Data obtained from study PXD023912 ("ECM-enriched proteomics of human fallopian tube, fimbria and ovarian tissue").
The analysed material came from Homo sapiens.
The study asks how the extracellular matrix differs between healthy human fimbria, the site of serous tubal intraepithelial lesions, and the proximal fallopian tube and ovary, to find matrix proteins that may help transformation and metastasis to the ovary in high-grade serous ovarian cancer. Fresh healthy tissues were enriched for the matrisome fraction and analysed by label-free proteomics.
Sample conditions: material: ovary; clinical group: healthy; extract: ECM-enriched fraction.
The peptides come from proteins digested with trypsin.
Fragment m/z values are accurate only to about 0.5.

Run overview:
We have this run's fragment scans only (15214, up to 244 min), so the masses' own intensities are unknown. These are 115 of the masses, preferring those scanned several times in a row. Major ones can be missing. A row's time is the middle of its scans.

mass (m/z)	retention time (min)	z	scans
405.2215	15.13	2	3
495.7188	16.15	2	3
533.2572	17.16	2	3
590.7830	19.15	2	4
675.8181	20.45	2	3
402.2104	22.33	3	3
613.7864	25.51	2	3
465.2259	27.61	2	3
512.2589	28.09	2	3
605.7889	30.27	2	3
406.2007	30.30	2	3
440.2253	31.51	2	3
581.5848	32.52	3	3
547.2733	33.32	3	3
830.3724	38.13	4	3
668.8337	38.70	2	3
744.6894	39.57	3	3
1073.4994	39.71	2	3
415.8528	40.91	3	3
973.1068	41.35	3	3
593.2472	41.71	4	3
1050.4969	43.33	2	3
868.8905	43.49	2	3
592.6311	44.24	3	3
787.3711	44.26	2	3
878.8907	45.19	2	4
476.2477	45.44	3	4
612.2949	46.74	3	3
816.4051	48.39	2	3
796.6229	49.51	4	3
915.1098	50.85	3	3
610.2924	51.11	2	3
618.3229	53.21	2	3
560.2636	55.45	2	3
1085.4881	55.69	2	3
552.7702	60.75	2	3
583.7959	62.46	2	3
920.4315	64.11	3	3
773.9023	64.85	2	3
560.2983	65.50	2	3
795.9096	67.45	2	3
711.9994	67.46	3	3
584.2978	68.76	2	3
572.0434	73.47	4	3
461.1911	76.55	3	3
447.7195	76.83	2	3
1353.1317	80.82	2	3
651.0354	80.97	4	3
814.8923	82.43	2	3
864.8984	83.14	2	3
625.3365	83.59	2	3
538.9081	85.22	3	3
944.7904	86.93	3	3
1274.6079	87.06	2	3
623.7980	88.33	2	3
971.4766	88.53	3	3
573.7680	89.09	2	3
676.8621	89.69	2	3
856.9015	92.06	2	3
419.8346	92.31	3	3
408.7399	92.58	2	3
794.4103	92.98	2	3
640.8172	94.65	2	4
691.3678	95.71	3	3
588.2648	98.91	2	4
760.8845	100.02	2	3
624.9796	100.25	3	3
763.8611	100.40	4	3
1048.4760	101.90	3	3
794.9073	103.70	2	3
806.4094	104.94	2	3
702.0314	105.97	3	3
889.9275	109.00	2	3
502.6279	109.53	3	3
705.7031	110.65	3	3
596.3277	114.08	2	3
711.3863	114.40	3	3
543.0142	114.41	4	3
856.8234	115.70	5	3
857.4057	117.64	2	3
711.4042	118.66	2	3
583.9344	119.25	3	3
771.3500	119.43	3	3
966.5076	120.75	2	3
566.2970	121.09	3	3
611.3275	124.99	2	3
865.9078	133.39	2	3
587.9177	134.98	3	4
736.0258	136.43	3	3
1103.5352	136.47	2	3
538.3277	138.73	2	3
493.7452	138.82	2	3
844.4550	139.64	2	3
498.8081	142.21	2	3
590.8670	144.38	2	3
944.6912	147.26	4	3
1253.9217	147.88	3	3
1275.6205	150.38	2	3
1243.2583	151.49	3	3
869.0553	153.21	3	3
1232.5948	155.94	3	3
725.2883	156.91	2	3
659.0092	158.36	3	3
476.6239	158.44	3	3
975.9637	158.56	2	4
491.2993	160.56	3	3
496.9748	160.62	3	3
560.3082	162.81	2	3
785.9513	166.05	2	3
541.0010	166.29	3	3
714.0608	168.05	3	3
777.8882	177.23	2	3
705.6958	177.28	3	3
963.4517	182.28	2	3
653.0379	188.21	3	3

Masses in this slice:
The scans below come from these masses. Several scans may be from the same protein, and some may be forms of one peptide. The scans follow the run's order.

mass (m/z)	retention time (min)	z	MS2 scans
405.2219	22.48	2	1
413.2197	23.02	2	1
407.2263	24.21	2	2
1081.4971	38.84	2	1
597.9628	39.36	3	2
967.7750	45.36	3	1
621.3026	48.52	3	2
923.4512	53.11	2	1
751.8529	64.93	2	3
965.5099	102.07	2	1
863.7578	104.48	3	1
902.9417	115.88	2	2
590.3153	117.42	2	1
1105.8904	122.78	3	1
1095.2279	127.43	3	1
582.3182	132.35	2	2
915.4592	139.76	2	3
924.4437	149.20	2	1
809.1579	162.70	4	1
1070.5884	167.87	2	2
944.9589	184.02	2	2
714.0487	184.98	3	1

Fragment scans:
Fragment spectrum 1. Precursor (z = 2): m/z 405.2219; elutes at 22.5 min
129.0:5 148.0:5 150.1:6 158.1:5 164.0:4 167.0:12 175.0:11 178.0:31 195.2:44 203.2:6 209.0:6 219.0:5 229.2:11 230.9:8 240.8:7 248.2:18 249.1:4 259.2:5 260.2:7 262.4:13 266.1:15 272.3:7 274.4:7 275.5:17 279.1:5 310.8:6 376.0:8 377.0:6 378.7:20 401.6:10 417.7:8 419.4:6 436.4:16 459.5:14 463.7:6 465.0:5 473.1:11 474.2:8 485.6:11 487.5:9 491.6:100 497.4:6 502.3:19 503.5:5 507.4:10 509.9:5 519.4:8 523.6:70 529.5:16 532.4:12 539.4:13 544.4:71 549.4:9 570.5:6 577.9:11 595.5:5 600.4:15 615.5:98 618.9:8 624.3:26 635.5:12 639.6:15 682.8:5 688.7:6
Call: GHAGLAGAR
Assignment confidence: 0.99
Protein: Collagen alpha-2(I) chain (COL1A2, P08123)
Fragment assignments:
158.1	y1-17
167.0	a2
175.0	y1
195.2	b2
229.2	y2-17
248.2	b3-18
266.1	b3
436.4	b5
487.5	y5
507.4	b6
544.4	y6
615.5	y7
635.5	b8

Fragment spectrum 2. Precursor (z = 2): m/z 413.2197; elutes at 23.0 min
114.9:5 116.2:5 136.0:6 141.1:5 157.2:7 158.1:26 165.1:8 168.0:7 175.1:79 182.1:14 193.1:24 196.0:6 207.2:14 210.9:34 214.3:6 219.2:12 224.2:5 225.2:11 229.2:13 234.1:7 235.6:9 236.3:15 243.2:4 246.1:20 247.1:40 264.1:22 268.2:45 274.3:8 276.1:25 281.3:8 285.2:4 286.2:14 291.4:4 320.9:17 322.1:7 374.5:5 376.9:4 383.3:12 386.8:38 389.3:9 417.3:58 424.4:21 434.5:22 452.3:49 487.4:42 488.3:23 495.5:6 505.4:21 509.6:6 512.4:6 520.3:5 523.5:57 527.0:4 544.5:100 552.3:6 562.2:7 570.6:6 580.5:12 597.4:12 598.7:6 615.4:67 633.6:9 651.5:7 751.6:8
Compared with scan 1, this peptide measures about 16.00 Da heavier. The peaks in common include scan 1's y1, y5, y6 and y7. Moved by the same mass: scan 1's b2 to 210.9, b5 to 452.3, b6 to 523.5, b8 to 651.5.
Call: GH[+15.9949]AGLAGAR
Assignment confidence: 0.70
Protein: Collagen alpha-2(I) chain (COL1A2, P08123), if the peptide is right
Fragment assignments:
157.2	y1-18
158.1	y1-17
175.1	y1
193.1	b2-18
210.9	b2
229.2	y2-17
246.1	y2
264.1	b3-18
285.2	y3-18
286.2	y3-17
452.3	b5
487.4	y5
505.4	b6-18
523.5	b6
544.5	y6
552.3	a7
562.2	b7-18
580.5	b7
615.4	y7
651.5	b8

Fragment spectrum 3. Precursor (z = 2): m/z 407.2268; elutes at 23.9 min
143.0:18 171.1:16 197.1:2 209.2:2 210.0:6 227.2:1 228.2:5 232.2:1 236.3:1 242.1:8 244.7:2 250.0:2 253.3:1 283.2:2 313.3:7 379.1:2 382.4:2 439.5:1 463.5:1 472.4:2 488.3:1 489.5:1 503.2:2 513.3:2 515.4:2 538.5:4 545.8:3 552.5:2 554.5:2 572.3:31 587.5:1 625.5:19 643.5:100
Call: GIAGTP[+15.9949]GPK
Assignment confidence: 0.75
Protein: Collagen alpha-2(V) chain (COL5A2, P05997), if the peptide is right
Fragment assignments:
143.0	a2
171.1	b2
242.1	b3
313.3	y7-18^2+
515.4	y5
572.3	y6
625.5	y7-18
643.5	y7

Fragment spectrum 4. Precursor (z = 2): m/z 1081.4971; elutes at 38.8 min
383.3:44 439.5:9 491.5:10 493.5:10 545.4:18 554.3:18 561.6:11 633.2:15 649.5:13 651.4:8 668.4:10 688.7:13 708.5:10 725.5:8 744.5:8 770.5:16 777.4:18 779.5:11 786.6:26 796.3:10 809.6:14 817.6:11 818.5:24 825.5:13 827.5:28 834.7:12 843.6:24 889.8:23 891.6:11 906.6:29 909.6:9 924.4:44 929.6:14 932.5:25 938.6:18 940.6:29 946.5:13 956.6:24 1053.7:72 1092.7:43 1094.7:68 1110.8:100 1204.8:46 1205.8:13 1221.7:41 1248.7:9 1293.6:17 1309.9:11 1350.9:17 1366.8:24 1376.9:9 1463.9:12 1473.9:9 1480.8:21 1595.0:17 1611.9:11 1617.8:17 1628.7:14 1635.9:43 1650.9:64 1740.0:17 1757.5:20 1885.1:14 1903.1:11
Call: GAP[+15.9949]GPDGNNGAQGP[+15.9949]P[+15.9949]GPQGVQGGK
Assignment confidence: 0.35
Alternative assignments: GAP[+15.9949]GPDGNNGAQGPP[+15.9949]GP[+15.9949]QGVQGGK (0.30)
Protein: Collagen alpha-2(I) chain (COL1A2, P08123), if the peptide is right
Fragment assignments under the best match:
545.4	y6
770.5	y8
779.5	b9-17
796.3	b9
809.6	y9-18
825.5	a10
827.5	y9
924.4	b11
932.5	y20^2+
940.6	y10
1053.7	y11
1110.8	y12
1221.7	y13-17
1366.8	y15
1480.8	y16
1595.0	y17
1617.8	b18

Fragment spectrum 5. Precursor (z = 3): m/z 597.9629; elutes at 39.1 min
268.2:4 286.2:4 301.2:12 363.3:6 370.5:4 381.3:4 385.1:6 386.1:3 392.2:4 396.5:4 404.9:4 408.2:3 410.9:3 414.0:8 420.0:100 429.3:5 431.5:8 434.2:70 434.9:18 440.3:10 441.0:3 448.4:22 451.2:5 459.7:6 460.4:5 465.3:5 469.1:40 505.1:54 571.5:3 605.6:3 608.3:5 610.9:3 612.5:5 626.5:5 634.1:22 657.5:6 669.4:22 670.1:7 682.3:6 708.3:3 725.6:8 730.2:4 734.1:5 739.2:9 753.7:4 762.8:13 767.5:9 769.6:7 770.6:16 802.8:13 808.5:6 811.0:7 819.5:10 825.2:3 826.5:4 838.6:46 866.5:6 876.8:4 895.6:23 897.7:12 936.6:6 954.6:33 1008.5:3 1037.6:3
Call: RGPNGEAGSAGP[+15.9949]P[+15.9949]GPP[+15.9949]GLR
Assignment confidence: 0.30
Alternative assignments: RGPNGEAGSAGP[+15.9949]PGP[+15.9949]P[+15.9949]GLR (0.05)
Protein: Collagen alpha-2(I) chain (COL1A2, P08123), if the peptide is right
Fragment assignments under the best match:
414.0	b9^2+
420.0	y8^2+
448.4	y9^2+
465.3	b5-17
469.1	b11-18^2+
612.5	y6
682.3	b7
725.6	y7
826.5	b9
838.6	y8
895.6	y9
897.7	b10
954.6	b11

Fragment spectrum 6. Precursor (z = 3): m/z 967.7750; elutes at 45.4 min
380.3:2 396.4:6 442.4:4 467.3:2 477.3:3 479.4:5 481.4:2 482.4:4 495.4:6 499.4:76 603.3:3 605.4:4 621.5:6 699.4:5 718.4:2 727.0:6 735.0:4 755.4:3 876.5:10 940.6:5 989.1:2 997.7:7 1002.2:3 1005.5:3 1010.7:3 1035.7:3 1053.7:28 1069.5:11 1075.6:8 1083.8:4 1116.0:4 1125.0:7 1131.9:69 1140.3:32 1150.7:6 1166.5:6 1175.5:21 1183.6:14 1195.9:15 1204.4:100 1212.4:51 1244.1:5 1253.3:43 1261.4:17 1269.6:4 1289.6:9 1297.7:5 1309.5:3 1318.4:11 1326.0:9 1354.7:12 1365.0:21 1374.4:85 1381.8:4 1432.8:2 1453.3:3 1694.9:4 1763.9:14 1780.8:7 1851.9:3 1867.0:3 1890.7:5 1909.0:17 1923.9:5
Call: GPP[+15.9949]GAVGSP[+15.9949]GVNGAPGEAGRDGNP[+15.9949]GNDGPP[+15.9949]GR
Assignment confidence: 0.55
Alternative assignments: GPP[+15.9949]GAVGSP[+15.9949]GVNGAP[+15.9949]GEAGRDGNPGNDGPP[+15.9949]GR (0.05)
Protein: Collagen alpha-2(I) chain (COL1A2, P08123), if the peptide is right
Fragment assignments under the best match:
396.4	b5
442.4	y4
467.3	a6
477.3	b6-18
495.4	b6
499.4	y5
699.4	y14^2+
735.0	y15^2+
876.5	y18^2+
940.6	y20^2+
997.7	y21^2+
1005.5	b12-17
1069.5	y11
1075.6	y23^2+
1131.9	y24^2+
1150.7	b14
1175.5	y25^2+
1204.4	y26^2+
1253.3	y27^2+
1289.6	y28^2+
1365.0	y30-18^2+
1374.4	y30^2+

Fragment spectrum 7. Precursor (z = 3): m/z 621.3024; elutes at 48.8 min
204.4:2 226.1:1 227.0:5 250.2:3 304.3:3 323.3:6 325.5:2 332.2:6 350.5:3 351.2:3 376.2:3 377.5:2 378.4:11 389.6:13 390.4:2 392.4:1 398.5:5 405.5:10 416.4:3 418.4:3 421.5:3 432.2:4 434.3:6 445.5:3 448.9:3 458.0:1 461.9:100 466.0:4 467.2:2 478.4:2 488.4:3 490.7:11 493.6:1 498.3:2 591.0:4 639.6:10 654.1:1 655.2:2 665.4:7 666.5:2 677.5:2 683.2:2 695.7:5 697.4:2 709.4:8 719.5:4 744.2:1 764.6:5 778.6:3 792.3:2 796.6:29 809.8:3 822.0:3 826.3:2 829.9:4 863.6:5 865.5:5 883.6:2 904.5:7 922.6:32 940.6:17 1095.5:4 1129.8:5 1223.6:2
Call: not identified

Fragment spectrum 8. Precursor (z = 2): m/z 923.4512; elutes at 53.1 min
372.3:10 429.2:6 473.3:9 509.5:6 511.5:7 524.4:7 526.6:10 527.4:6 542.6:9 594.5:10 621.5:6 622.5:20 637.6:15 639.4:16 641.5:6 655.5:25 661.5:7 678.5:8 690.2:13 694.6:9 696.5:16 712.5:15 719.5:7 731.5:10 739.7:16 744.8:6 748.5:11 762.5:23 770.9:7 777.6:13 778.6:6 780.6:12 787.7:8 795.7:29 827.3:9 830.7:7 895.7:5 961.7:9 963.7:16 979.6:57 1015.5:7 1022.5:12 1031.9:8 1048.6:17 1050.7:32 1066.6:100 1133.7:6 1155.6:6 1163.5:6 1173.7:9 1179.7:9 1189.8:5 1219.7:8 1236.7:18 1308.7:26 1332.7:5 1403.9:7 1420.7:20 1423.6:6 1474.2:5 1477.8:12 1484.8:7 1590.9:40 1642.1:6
Call: TGPP[+15.9949]GPSGISGP[+15.9949]P[+15.9949]GPP[+15.9949]GPAGK
Assignment confidence: 0.45
Alternative assignments: TGPP[+15.9949]GPSGISGPP[+15.9949]GP[+15.9949]P[+15.9949]GPAGK (0.20)
Protein: Collagen alpha-2(I) chain (COL1A2, P08123), if the peptide is right
Fragment assignments under the best match:
372.3	y4
524.4	y6-18
542.6	y6
621.5	y7-18
622.5	y7-17
639.4	y7 or a8
678.5	y8-18
696.5	y8
739.7	y17^2+
762.5	b9-18
780.6	b9
979.6	y11
1048.6	y12-18
1066.6	y12
1179.7	y13
1189.8	b14-18
1219.7	y14-17
1236.7	y14
1403.9	y16-17
1420.7	y16
1477.8	y17
1590.9	y18

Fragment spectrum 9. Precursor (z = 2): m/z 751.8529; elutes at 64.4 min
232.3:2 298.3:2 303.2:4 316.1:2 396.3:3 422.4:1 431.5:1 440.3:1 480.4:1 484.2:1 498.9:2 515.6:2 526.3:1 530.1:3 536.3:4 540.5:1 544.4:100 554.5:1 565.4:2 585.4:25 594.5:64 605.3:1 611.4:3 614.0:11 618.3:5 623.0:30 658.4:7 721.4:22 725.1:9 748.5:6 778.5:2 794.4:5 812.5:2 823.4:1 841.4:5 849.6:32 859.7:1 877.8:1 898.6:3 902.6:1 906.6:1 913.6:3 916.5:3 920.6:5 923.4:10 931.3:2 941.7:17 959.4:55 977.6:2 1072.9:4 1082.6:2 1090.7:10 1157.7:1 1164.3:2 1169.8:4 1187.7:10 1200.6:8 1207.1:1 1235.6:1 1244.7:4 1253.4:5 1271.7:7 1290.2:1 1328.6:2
Call: unknown

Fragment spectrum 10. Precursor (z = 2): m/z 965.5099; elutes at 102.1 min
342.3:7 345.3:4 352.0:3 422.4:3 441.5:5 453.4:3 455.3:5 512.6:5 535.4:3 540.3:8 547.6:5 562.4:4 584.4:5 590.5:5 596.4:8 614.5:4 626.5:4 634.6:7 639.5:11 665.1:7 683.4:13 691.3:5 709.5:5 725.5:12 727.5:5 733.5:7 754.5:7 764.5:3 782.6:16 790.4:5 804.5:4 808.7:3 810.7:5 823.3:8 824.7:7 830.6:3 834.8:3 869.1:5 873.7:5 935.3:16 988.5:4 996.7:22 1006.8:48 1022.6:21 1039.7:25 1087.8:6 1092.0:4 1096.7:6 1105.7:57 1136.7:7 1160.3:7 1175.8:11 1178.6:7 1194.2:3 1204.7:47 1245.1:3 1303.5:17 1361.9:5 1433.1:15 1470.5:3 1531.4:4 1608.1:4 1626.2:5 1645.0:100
Call: [+43.0058]-GGKPDEVVVDGTVSSTVLK
Assignment confidence: 0.85
Protein: Collagen alpha-1(XIV) chain (COL14A1, Q05707)
Fragment assignments:
342.3	y3-17
547.6	y5
634.6	y6
683.4	b14-18^2+
709.5	b7-17
733.5	y7
873.7	y9-18
988.5	y10-18
1006.8	y10
1022.6	b10-17
1039.7	b10
1096.7	b11
1105.7	y11
1204.7	y12
1303.5	y13
1433.1	y14
1645.0	y16

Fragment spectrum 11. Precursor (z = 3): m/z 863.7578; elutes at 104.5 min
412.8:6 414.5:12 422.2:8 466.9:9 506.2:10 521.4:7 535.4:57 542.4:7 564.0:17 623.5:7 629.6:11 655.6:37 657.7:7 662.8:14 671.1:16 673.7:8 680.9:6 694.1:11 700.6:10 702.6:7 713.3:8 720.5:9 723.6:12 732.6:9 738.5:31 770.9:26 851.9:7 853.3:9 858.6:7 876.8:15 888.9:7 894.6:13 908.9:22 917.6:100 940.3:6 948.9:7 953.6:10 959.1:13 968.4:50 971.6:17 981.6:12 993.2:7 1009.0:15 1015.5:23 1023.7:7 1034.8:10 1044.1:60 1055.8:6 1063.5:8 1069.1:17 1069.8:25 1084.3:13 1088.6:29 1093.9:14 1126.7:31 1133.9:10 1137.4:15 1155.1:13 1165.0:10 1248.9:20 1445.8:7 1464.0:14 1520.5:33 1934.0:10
Call: GSDGSVGPVGPAGPIGSAGPP[+15.9949]GFP[+15.9949]GAP[+15.9949]GPK
Assignment confidence: 0.35
Protein: Collagen alpha-2(I) chain (COL1A2, P08123), if the peptide is right
Fragment assignments:
414.5	y4
535.4	y11^2+
564.0	y12^2+
629.6	a8
655.6	y7
657.7	b8
662.8	y15-18^2+
723.6	b18-18^2+
732.6	b18^2+
738.5	b9-18
894.6	b22^2+
908.9	y21-18^2+
917.6	y21^2+
953.6	a12
968.4	b23^2+
981.6	b12
1015.5	y23^2+ or b24-18^2+
1044.1	y24^2+ or b25-18^2+
1069.8	y11
1088.6	b26^2+
1093.9	y25^2+
1126.7	y12
1137.4	y26^2+
1165.0	b28-18^2+
1248.9	b15
1464.0	b18

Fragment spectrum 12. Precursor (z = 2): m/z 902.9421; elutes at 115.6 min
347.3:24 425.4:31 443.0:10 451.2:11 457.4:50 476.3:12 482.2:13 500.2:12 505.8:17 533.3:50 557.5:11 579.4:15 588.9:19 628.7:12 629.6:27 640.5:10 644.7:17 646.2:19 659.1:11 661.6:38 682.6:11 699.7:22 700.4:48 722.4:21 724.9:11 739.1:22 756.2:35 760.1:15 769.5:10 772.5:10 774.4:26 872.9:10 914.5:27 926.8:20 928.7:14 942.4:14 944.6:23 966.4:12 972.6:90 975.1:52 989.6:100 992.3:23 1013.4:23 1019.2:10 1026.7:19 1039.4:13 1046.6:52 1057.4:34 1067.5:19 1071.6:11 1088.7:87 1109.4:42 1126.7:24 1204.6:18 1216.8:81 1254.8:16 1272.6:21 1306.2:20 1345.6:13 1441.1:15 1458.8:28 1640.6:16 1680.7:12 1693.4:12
Call: QAEMEGAVQSIQGELSK
Assignment confidence: 0.99
Protein: Caveolae-associated protein 1 (CAVIN1, Q6NZI2)
Fragment assignments:
347.3	y3
476.3	y4
533.3	y5
646.2	b6
661.6	y6
700.4	b7-17
739.1	y14^2+
774.4	y7
944.6	b9
972.6	y9-17
989.6	y9
1013.4	b10-18
1071.6	y10-17
1088.7	y10
1126.7	b11-18
1216.8	y12
1254.8	b12-18
1272.6	b12
1345.6	y13
1458.8	b14

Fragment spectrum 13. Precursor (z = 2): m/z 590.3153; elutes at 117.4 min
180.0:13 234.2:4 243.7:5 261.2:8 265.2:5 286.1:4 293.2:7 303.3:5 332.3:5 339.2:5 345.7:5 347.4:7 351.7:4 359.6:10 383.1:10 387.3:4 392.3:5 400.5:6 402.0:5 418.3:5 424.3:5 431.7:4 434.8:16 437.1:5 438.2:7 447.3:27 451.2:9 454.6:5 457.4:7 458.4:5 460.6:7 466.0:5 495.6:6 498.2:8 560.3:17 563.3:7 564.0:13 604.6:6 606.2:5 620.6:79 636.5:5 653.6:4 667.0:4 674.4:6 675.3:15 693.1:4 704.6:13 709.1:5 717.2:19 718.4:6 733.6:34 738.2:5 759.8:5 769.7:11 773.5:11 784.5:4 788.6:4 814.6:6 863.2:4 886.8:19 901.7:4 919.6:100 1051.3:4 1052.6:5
Call: LM[+15.9949]WIPVYGGK
Assignment confidence: 0.40
Protein: Collagen alpha-1(XIV) chain (COL14A1, Q05707), if the peptide is right
Fragment assignments:
261.2	b2 or y3
424.3	y4
447.3	b3
560.3	b4
620.6	y6
733.6	y7
919.6	y8

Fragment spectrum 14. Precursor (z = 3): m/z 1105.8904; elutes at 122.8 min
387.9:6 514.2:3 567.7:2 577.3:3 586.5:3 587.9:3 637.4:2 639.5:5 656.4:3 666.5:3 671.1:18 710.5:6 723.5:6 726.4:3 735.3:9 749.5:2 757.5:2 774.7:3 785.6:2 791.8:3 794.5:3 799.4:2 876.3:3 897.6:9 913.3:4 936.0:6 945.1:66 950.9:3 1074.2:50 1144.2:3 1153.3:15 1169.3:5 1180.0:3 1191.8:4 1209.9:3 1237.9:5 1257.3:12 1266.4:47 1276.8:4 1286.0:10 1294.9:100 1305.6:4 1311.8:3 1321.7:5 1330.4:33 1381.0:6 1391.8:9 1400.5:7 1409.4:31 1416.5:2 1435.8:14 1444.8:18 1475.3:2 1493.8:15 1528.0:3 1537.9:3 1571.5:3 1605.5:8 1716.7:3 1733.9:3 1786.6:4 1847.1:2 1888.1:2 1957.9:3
Call: GPSGEAGTAGP[+15.9949]P[+15.9949]GTP[+15.9949]GPQGLLGAP[+15.9949]GILGLP[+15.9949]GSRGER
Assignment confidence: 0.40
Protein: Collagen alpha-2(I) chain (COL1A2, P08123), if the peptide is right
Fragment assignments:
387.9	y7^2+
671.1	y13^2+
735.3	y15^2+
1074.2	y22^2+
1144.2	y24-18^2+
1153.3	y24^2+
1169.3	b14
1257.3	y26-18^2+
1266.4	y26^2+
1286.0	y27-18^2+ or y27-17^2+
1294.9	y27^2+
1330.4	y28^2+
1381.0	y29^2+
1409.4	y30^2+
1435.8	y31-18^2+
1444.8	y31^2+
1537.9	y33^2+
1571.5	b35^2+
1716.7	b20-18
1957.9	b23-18

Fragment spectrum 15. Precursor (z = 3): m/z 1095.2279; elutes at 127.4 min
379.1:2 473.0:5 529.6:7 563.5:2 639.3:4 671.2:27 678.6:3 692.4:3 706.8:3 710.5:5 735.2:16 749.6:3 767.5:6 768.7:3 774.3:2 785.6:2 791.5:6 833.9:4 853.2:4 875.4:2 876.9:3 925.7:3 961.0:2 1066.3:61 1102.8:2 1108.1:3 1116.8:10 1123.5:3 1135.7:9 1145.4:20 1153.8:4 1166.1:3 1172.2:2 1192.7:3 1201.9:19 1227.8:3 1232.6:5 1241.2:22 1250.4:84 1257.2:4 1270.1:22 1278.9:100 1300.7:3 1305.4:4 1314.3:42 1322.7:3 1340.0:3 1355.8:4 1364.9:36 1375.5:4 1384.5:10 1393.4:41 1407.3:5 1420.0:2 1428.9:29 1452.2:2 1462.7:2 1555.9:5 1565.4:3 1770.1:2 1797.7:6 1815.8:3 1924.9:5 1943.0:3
Call: GPSGEAGTAGPP[+15.9949]GTPGPQGLLGAP[+15.9949]GILGLP[+15.9949]GSRGER
Assignment confidence: 0.75
Protein: Collagen alpha-2(I) chain (COL1A2, P08123), if the peptide is right
Fragment assignments:
473.0	y9^2+
639.3	b8-18
671.2	y13^2+
735.2	y15^2+
774.3	y7
791.5	y16^2+
833.9	y26^3+
1066.3	y22^2+
1116.8	y23^2+
1135.7	b14-18
1145.4	y24^2+
1192.7	y25-18^2+
1201.9	y25^2+
1227.8	y12
1232.6	b15-18
1241.2	y26-18^2+
1250.4	y26^2+ or b15
1270.1	y27-18^2+ or y27-17^2+
1278.9	y27^2+
1314.3	y28^2+
1322.7	y13-18
1355.8	y29-18^2+
1364.9	y29^2+
1384.5	b32^2+ or y30-18^2+
1393.4	y30^2+
1428.9	y31^2+
1565.4	y34^2+
1815.8	b21

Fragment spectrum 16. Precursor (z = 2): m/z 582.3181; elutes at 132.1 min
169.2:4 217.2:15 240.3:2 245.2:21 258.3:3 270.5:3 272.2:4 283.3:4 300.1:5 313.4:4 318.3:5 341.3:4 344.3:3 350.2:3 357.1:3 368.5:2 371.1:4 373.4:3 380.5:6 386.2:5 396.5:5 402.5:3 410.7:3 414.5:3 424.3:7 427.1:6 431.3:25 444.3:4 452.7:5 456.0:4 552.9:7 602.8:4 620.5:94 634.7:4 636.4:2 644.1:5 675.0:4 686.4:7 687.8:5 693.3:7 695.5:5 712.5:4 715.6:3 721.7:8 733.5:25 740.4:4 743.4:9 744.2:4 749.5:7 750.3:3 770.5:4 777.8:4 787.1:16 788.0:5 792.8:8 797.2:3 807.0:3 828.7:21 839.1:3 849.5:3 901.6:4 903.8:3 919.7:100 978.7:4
Call: LMWIPVYGGK
Assignment confidence: 0.95
Protein: Collagen alpha-1(XIV) chain (COL14A1, Q05707)
Fragment assignments:
217.2	a2
245.2	b2
424.3	y4
431.3	b3
620.5	y6
733.5	y7
919.7	y8

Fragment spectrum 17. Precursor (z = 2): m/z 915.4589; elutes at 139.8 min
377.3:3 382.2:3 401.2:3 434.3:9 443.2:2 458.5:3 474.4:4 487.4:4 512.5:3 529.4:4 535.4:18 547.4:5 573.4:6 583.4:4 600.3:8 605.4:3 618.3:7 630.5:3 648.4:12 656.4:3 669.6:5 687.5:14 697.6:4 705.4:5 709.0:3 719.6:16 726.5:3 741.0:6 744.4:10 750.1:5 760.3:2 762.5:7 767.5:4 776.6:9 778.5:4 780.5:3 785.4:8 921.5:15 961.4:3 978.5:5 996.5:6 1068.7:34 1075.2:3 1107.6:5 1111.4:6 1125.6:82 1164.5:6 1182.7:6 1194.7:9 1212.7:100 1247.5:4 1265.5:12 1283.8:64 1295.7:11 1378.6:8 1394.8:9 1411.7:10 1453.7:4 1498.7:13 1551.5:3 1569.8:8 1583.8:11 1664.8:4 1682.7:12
Call: IFASQASGFSDALTGMVK
Assignment confidence: 0.99
Protein: Collagen alpha-1(XIV) chain (COL14A1, Q05707)
Fragment assignments:
377.3	y3
401.2	b4-18
434.3	y4
529.4	b5-18
535.4	y5
547.4	b5
600.3	b6-18
618.3	b6
648.4	y6
687.5	b7-18
705.4	b7
719.6	y7
744.4	b8-18
750.1	y15^2+
762.5	b8
776.6	y16-18^2+
785.4	y16^2+
921.5	y9
978.5	b10-18
996.5	b10
1068.7	y10
1107.6	y11-18
1111.4	b11
1125.6	y11
1164.5	b12-18
1182.7	b12
1194.7	y12-18
1212.7	y12
1283.8	y13
1295.7	b13
1378.6	b14-18
1394.8	y14-17
1411.7	y14
1453.7	b15
1498.7	y15
1569.8	y16

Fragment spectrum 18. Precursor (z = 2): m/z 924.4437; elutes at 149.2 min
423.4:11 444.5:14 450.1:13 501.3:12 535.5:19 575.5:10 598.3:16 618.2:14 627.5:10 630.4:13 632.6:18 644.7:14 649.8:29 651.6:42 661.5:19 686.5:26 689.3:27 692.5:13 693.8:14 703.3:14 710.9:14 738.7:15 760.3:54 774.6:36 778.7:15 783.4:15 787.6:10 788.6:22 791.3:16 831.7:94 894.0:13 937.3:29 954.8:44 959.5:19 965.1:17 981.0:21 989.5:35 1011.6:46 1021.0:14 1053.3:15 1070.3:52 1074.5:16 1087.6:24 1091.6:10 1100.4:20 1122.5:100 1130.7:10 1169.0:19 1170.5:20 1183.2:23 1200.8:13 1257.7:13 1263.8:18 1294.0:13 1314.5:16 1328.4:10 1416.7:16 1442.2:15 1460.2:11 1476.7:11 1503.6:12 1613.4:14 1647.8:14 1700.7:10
Call: [+43.0058]-QAEMEGAVQSIQGELSK
Assignment confidence: 0.35
Protein: Caveolae-associated protein 1 (CAVIN1, Q6NZI2), if the peptide is right
Fragment assignments:
632.6	b5
661.5	y6
689.3	b6
760.3	b7
774.6	y7
989.5	y9
1074.5	b10
1476.7	y14

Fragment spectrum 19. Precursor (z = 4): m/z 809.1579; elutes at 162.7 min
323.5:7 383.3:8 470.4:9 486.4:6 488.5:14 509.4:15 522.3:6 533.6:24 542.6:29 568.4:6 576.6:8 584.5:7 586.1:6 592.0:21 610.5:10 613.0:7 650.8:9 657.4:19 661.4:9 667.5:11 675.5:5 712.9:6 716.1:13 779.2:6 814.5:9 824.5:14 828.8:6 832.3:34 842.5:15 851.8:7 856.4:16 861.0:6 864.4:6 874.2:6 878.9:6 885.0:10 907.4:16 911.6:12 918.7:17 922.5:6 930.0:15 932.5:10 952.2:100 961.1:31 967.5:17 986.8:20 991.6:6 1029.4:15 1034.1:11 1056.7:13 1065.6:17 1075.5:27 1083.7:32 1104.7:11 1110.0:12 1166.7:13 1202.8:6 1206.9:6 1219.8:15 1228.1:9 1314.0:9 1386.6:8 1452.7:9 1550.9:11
Call: VTYMTAQGDPEEEVIGTVMVPGSQNNLLLK
Assignment confidence: 0.90
Protein: Collagen alpha-1(XIV) chain (COL14A1, Q05707)
Fragment assignments:
486.4	y4
542.6	y10^2+
568.4	a5
592.0	y11^2+
657.4	y12^2+
667.5	b6
824.5	y7-18 or a8
832.3	b15^2+
842.5	y7 or y16^2+
861.0	b16^2+
911.6	b17^2+ or y8-18
952.2	b18-18^2+
961.1	b18^2+
967.5	b9
986.8	y9
1065.6	y10-18
1083.7	y10
1314.0	y12
1550.9	b14

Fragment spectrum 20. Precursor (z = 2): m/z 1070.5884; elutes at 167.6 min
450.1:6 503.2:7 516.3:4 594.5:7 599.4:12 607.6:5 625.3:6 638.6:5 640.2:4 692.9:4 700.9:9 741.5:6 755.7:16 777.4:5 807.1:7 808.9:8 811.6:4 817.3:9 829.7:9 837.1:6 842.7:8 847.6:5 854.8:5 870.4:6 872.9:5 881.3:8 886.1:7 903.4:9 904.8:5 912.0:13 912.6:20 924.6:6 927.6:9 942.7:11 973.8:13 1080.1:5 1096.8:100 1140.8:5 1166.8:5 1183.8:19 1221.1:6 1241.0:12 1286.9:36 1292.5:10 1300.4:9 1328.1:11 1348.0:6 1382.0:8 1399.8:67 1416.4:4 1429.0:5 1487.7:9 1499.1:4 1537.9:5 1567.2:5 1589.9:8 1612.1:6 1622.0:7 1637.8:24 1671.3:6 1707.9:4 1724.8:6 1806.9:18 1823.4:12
Call: DTTPLNVLCSPGIQVVSVGIK
Assignment confidence: 0.99
Protein: Collagen alpha-1(VI) chain (COL6A1, P12109)
Fragment assignments:
503.2	y5
625.3	b6-17
700.9	y14^2+
741.5	b7
807.1	y16^2+
811.6	y8-18
829.7	y8
903.4	y18-18^2+
912.0	y18^2+
924.6	y9-18
942.7	y9
1096.8	y11
1166.8	y12-17
1183.8	y12
1286.9	y13
1382.0	y14-18
1399.8	y14
1499.1	y15
1637.8	b16
1707.9	b17-17
1806.9	b18-17
1823.4	y18

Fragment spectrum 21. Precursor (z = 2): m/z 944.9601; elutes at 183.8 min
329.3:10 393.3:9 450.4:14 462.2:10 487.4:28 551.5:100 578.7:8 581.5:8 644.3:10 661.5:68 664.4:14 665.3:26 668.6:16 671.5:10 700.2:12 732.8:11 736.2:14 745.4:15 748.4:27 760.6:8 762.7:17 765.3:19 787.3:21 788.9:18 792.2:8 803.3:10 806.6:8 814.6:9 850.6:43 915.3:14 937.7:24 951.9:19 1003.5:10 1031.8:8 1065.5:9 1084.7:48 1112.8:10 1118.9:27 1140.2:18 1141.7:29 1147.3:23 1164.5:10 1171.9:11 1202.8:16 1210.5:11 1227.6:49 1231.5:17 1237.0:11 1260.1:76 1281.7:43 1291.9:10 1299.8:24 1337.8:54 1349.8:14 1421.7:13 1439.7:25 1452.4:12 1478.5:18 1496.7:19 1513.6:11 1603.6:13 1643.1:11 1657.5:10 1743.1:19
Call: [+43.0058]-IFASQASGFSDALTGM[+15.9949]VK
Assignment confidence: 0.85
Protein: Collagen alpha-1(XIV) chain (COL14A1, Q05707)
Fragment assignments:
393.3	y3
450.4	y4
462.2	b4
551.5	y5
644.3	b6-17
661.5	b6
664.4	y6
748.4	b7
787.3	b8-18
850.6	y8
937.7	y9
1084.7	y10
1141.7	y11
1299.8	y13
1421.7	b14-18
1439.7	b14
1496.7	b15
1743.1	b17

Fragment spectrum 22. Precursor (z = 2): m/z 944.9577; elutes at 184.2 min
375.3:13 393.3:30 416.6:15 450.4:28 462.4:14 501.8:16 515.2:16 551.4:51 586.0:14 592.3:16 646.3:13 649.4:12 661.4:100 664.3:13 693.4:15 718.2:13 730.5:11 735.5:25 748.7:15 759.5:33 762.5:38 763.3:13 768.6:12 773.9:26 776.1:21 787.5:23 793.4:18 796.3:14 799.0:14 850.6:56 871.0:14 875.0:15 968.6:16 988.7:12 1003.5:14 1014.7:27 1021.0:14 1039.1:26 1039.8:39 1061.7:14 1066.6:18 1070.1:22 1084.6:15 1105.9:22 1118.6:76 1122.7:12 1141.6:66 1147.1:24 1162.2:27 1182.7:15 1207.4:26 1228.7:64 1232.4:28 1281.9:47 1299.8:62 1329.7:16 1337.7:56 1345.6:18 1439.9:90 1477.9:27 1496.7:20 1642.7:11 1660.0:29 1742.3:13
Same precursor as scan 21 and at about the same time. Recurring here: that scan's y3, y4, y5, y6, y8, y10, y11 and y13.
Call: [+43.0058]-IFASQASGFSDALTGM[+15.9949]VK
Assignment confidence: 0.90
Protein: Collagen alpha-1(XIV) chain (COL14A1, Q05707)
Fragment assignments:
375.3	b3
393.3	y3
450.4	y4
462.4	b4
551.4	y5
661.4	b6
664.3	y6
730.5	b7-18
735.5	y7
748.7	b7
787.5	b8-18
793.4	y16^2+
850.6	y8
1039.8	b10
1066.6	y10-18
1084.6	y10
1141.6	y11
1228.7	y12
1299.8	y13
1439.9	b14
1496.7	b15

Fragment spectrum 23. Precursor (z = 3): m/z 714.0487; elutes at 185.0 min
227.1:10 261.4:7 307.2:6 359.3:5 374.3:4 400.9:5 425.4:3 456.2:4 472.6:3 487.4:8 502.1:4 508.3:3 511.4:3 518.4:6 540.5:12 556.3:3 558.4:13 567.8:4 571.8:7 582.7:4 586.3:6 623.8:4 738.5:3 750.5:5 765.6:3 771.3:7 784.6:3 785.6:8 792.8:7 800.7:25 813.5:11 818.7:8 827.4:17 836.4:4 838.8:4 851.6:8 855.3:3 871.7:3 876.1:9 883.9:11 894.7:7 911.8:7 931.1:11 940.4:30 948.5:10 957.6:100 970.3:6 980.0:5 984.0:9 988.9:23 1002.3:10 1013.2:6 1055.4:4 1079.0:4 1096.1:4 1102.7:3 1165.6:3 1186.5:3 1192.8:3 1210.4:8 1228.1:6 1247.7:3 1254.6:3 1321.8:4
Call: ILPDTPQEPFALW[+15.9949]EILNK
Assignment confidence: 0.65
Alternative assignments: ILPDTPQEP[+15.9949]FALWEILNK (0.05)
Protein: Collagen alpha-1(XIV) chain (COL14A1, Q05707), if the peptide is right
Fragment assignments under the best match:
227.1	b2
261.4	y2
374.3	y3
487.4	y4
540.5	b5
623.8	y10^2+
765.6	b7
800.7	y13^2+ or y6-18
818.7	b14-18^2+ or y6
827.4	b14^2+
851.6	y14^2+
883.9	b15^2+
894.7	b8
940.4	b16^2+
948.5	y16-18^2+
957.6	y16^2+
988.9	b17-18^2+

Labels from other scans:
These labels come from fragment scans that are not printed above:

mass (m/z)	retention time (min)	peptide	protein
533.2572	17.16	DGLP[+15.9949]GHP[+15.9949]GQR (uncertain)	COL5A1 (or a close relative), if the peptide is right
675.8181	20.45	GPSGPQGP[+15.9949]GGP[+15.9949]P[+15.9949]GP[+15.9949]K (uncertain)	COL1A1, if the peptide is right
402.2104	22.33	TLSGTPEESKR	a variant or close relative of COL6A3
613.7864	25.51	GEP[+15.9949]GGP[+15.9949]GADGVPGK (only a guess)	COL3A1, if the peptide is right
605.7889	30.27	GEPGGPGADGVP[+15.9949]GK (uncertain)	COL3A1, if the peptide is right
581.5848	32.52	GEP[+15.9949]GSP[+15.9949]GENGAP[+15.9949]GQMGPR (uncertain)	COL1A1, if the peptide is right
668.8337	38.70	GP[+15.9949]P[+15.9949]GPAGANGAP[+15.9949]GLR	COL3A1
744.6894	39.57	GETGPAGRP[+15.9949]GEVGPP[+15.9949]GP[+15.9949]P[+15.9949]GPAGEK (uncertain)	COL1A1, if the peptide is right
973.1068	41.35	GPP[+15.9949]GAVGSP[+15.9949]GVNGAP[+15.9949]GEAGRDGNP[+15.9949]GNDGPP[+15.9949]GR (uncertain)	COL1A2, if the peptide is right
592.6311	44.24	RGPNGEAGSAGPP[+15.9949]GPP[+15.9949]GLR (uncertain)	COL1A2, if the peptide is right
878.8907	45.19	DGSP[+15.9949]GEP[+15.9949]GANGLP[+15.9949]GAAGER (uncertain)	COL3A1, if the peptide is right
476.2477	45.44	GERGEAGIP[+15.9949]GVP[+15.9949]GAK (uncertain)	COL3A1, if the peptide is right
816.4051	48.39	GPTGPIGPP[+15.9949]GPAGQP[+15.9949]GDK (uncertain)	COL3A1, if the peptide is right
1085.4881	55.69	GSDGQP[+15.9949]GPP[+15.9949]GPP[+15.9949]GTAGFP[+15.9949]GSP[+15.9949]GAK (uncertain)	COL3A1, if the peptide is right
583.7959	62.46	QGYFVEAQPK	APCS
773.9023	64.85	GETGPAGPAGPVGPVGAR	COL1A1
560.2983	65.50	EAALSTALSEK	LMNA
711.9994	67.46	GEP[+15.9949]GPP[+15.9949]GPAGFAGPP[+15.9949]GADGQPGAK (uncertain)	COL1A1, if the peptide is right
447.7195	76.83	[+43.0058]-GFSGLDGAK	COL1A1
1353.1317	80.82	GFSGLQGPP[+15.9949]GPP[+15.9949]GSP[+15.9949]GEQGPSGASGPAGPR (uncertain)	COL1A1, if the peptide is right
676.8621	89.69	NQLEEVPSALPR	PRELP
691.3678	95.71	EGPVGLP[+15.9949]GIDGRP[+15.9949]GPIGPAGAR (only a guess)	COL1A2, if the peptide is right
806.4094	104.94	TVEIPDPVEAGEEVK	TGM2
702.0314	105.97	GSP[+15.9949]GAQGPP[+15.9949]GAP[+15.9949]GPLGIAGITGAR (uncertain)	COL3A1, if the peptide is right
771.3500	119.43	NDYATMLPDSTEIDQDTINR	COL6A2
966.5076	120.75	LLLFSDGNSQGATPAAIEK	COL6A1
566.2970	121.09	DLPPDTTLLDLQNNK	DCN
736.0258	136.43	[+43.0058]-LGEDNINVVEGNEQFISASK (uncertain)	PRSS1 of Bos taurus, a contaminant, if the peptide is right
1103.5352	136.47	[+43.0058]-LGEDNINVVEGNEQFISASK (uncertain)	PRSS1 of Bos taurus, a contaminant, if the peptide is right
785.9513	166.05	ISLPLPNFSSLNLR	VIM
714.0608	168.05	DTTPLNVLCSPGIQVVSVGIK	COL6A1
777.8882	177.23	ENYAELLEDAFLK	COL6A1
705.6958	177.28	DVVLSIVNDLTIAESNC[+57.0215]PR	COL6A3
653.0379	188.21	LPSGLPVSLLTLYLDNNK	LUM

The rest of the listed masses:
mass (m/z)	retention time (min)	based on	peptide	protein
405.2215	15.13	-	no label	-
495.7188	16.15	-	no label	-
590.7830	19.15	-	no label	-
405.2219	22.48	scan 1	GHAGLAGAR	COL1A2
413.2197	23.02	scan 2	GH[+15.9949]AGLAGAR (uncertain)	COL1A2, if the peptide is right
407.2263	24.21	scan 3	GIAGTP[+15.9949]GPK (uncertain)	COL5A2, if the peptide is right
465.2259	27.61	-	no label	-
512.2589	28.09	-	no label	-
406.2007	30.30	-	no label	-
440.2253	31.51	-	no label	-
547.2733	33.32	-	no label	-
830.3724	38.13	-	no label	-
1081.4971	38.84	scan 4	GAP[+15.9949]GPDGNNGAQGP[+15.9949]P[+15.9949]GPQGVQGGK (only a guess)	COL1A2, if the peptide is right
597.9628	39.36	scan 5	RGPNGEAGSAGP[+15.9949]P[+15.9949]GPP[+15.9949]GLR (only a guess)	COL1A2, if the peptide is right
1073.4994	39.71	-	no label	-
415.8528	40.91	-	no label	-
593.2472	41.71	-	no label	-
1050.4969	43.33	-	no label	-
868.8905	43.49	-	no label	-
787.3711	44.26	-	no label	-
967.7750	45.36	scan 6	GPP[+15.9949]GAVGSP[+15.9949]GVNGAPGEAGRDGNP[+15.9949]GNDGPP[+15.9949]GR (uncertain)	COL1A2, if the peptide is right
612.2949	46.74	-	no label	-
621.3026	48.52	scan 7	no label	-
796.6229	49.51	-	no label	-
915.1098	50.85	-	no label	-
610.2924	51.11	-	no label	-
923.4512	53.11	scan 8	TGPP[+15.9949]GPSGISGP[+15.9949]P[+15.9949]GPP[+15.9949]GPAGK (only a guess)	COL1A2, if the peptide is right
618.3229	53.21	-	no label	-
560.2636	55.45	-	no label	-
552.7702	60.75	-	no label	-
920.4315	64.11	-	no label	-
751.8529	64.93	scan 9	no label	-
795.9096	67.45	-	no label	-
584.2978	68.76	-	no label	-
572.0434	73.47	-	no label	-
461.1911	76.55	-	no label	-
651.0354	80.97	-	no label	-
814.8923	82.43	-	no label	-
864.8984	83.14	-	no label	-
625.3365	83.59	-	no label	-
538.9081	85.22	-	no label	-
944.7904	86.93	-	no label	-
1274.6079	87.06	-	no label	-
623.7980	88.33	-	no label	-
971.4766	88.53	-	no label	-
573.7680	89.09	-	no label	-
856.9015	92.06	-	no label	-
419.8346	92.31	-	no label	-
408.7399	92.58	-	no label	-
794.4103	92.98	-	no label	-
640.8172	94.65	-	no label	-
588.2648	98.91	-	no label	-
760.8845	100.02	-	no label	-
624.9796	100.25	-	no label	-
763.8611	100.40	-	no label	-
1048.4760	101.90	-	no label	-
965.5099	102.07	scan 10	[+43.0058]-GGKPDEVVVDGTVSSTVLK	COL14A1
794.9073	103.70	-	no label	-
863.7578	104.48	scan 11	GSDGSVGPVGPAGPIGSAGPP[+15.9949]GFP[+15.9949]GAP[+15.9949]GPK (only a guess)	COL1A2, if the peptide is right
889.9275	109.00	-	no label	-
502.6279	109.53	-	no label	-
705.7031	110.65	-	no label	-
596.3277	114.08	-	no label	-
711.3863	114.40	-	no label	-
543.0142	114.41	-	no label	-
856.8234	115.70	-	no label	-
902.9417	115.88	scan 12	QAEMEGAVQSIQGELSK	CAVIN1
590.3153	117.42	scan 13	LM[+15.9949]WIPVYGGK (only a guess)	COL14A1, if the peptide is right
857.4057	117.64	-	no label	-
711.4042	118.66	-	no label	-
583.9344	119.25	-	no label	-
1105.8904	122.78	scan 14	GPSGEAGTAGP[+15.9949]P[+15.9949]GTP[+15.9949]GPQGLLGAP[+15.9949]GILGLP[+15.9949]GSRGER (only a guess)	COL1A2, if the peptide is right
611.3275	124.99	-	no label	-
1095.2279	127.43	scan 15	GPSGEAGTAGPP[+15.9949]GTPGPQGLLGAP[+15.9949]GILGLP[+15.9949]GSRGER (uncertain)	COL1A2, if the peptide is right
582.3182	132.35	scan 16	LMWIPVYGGK	COL14A1
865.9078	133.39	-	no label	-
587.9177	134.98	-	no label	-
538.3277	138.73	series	probably an ethoxylated polymer, one of a series 44.026 Da apart in neutral mass	-
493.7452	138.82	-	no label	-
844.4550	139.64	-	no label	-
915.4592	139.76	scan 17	IFASQASGFSDALTGMVK	COL14A1
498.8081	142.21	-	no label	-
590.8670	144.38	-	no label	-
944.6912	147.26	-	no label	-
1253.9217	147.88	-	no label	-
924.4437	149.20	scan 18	[+43.0058]-QAEMEGAVQSIQGELSK (only a guess)	CAVIN1, if the peptide is right
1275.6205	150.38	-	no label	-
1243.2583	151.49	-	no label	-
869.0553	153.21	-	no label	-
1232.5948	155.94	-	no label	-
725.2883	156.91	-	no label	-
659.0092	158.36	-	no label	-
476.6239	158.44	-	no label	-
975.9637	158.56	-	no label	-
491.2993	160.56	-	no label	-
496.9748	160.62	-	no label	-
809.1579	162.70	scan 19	VTYMTAQGDPEEEVIGTVMVPGSQNNLLLK	COL14A1
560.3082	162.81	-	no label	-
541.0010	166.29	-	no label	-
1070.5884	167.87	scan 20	DTTPLNVLCSPGIQVVSVGIK	COL6A1
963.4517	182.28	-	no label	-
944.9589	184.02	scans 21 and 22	[+43.0058]-IFASQASGFSDALTGM[+15.9949]VK	COL14A1
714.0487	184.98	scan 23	ILPDTPQEPFALW[+15.9949]EILNK (uncertain)	COL14A1, if the peptide is right

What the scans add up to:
- Scans 10, 16, 17, 19, 21 and 22: 4 peptides of Collagen alpha-1(XIV) chain (COL14A1, Q05707). These scans cover residues 392-410, 656-665, 767-796 and 899-916 of its 1796 residues. Scans 13 and 23 may belong here too.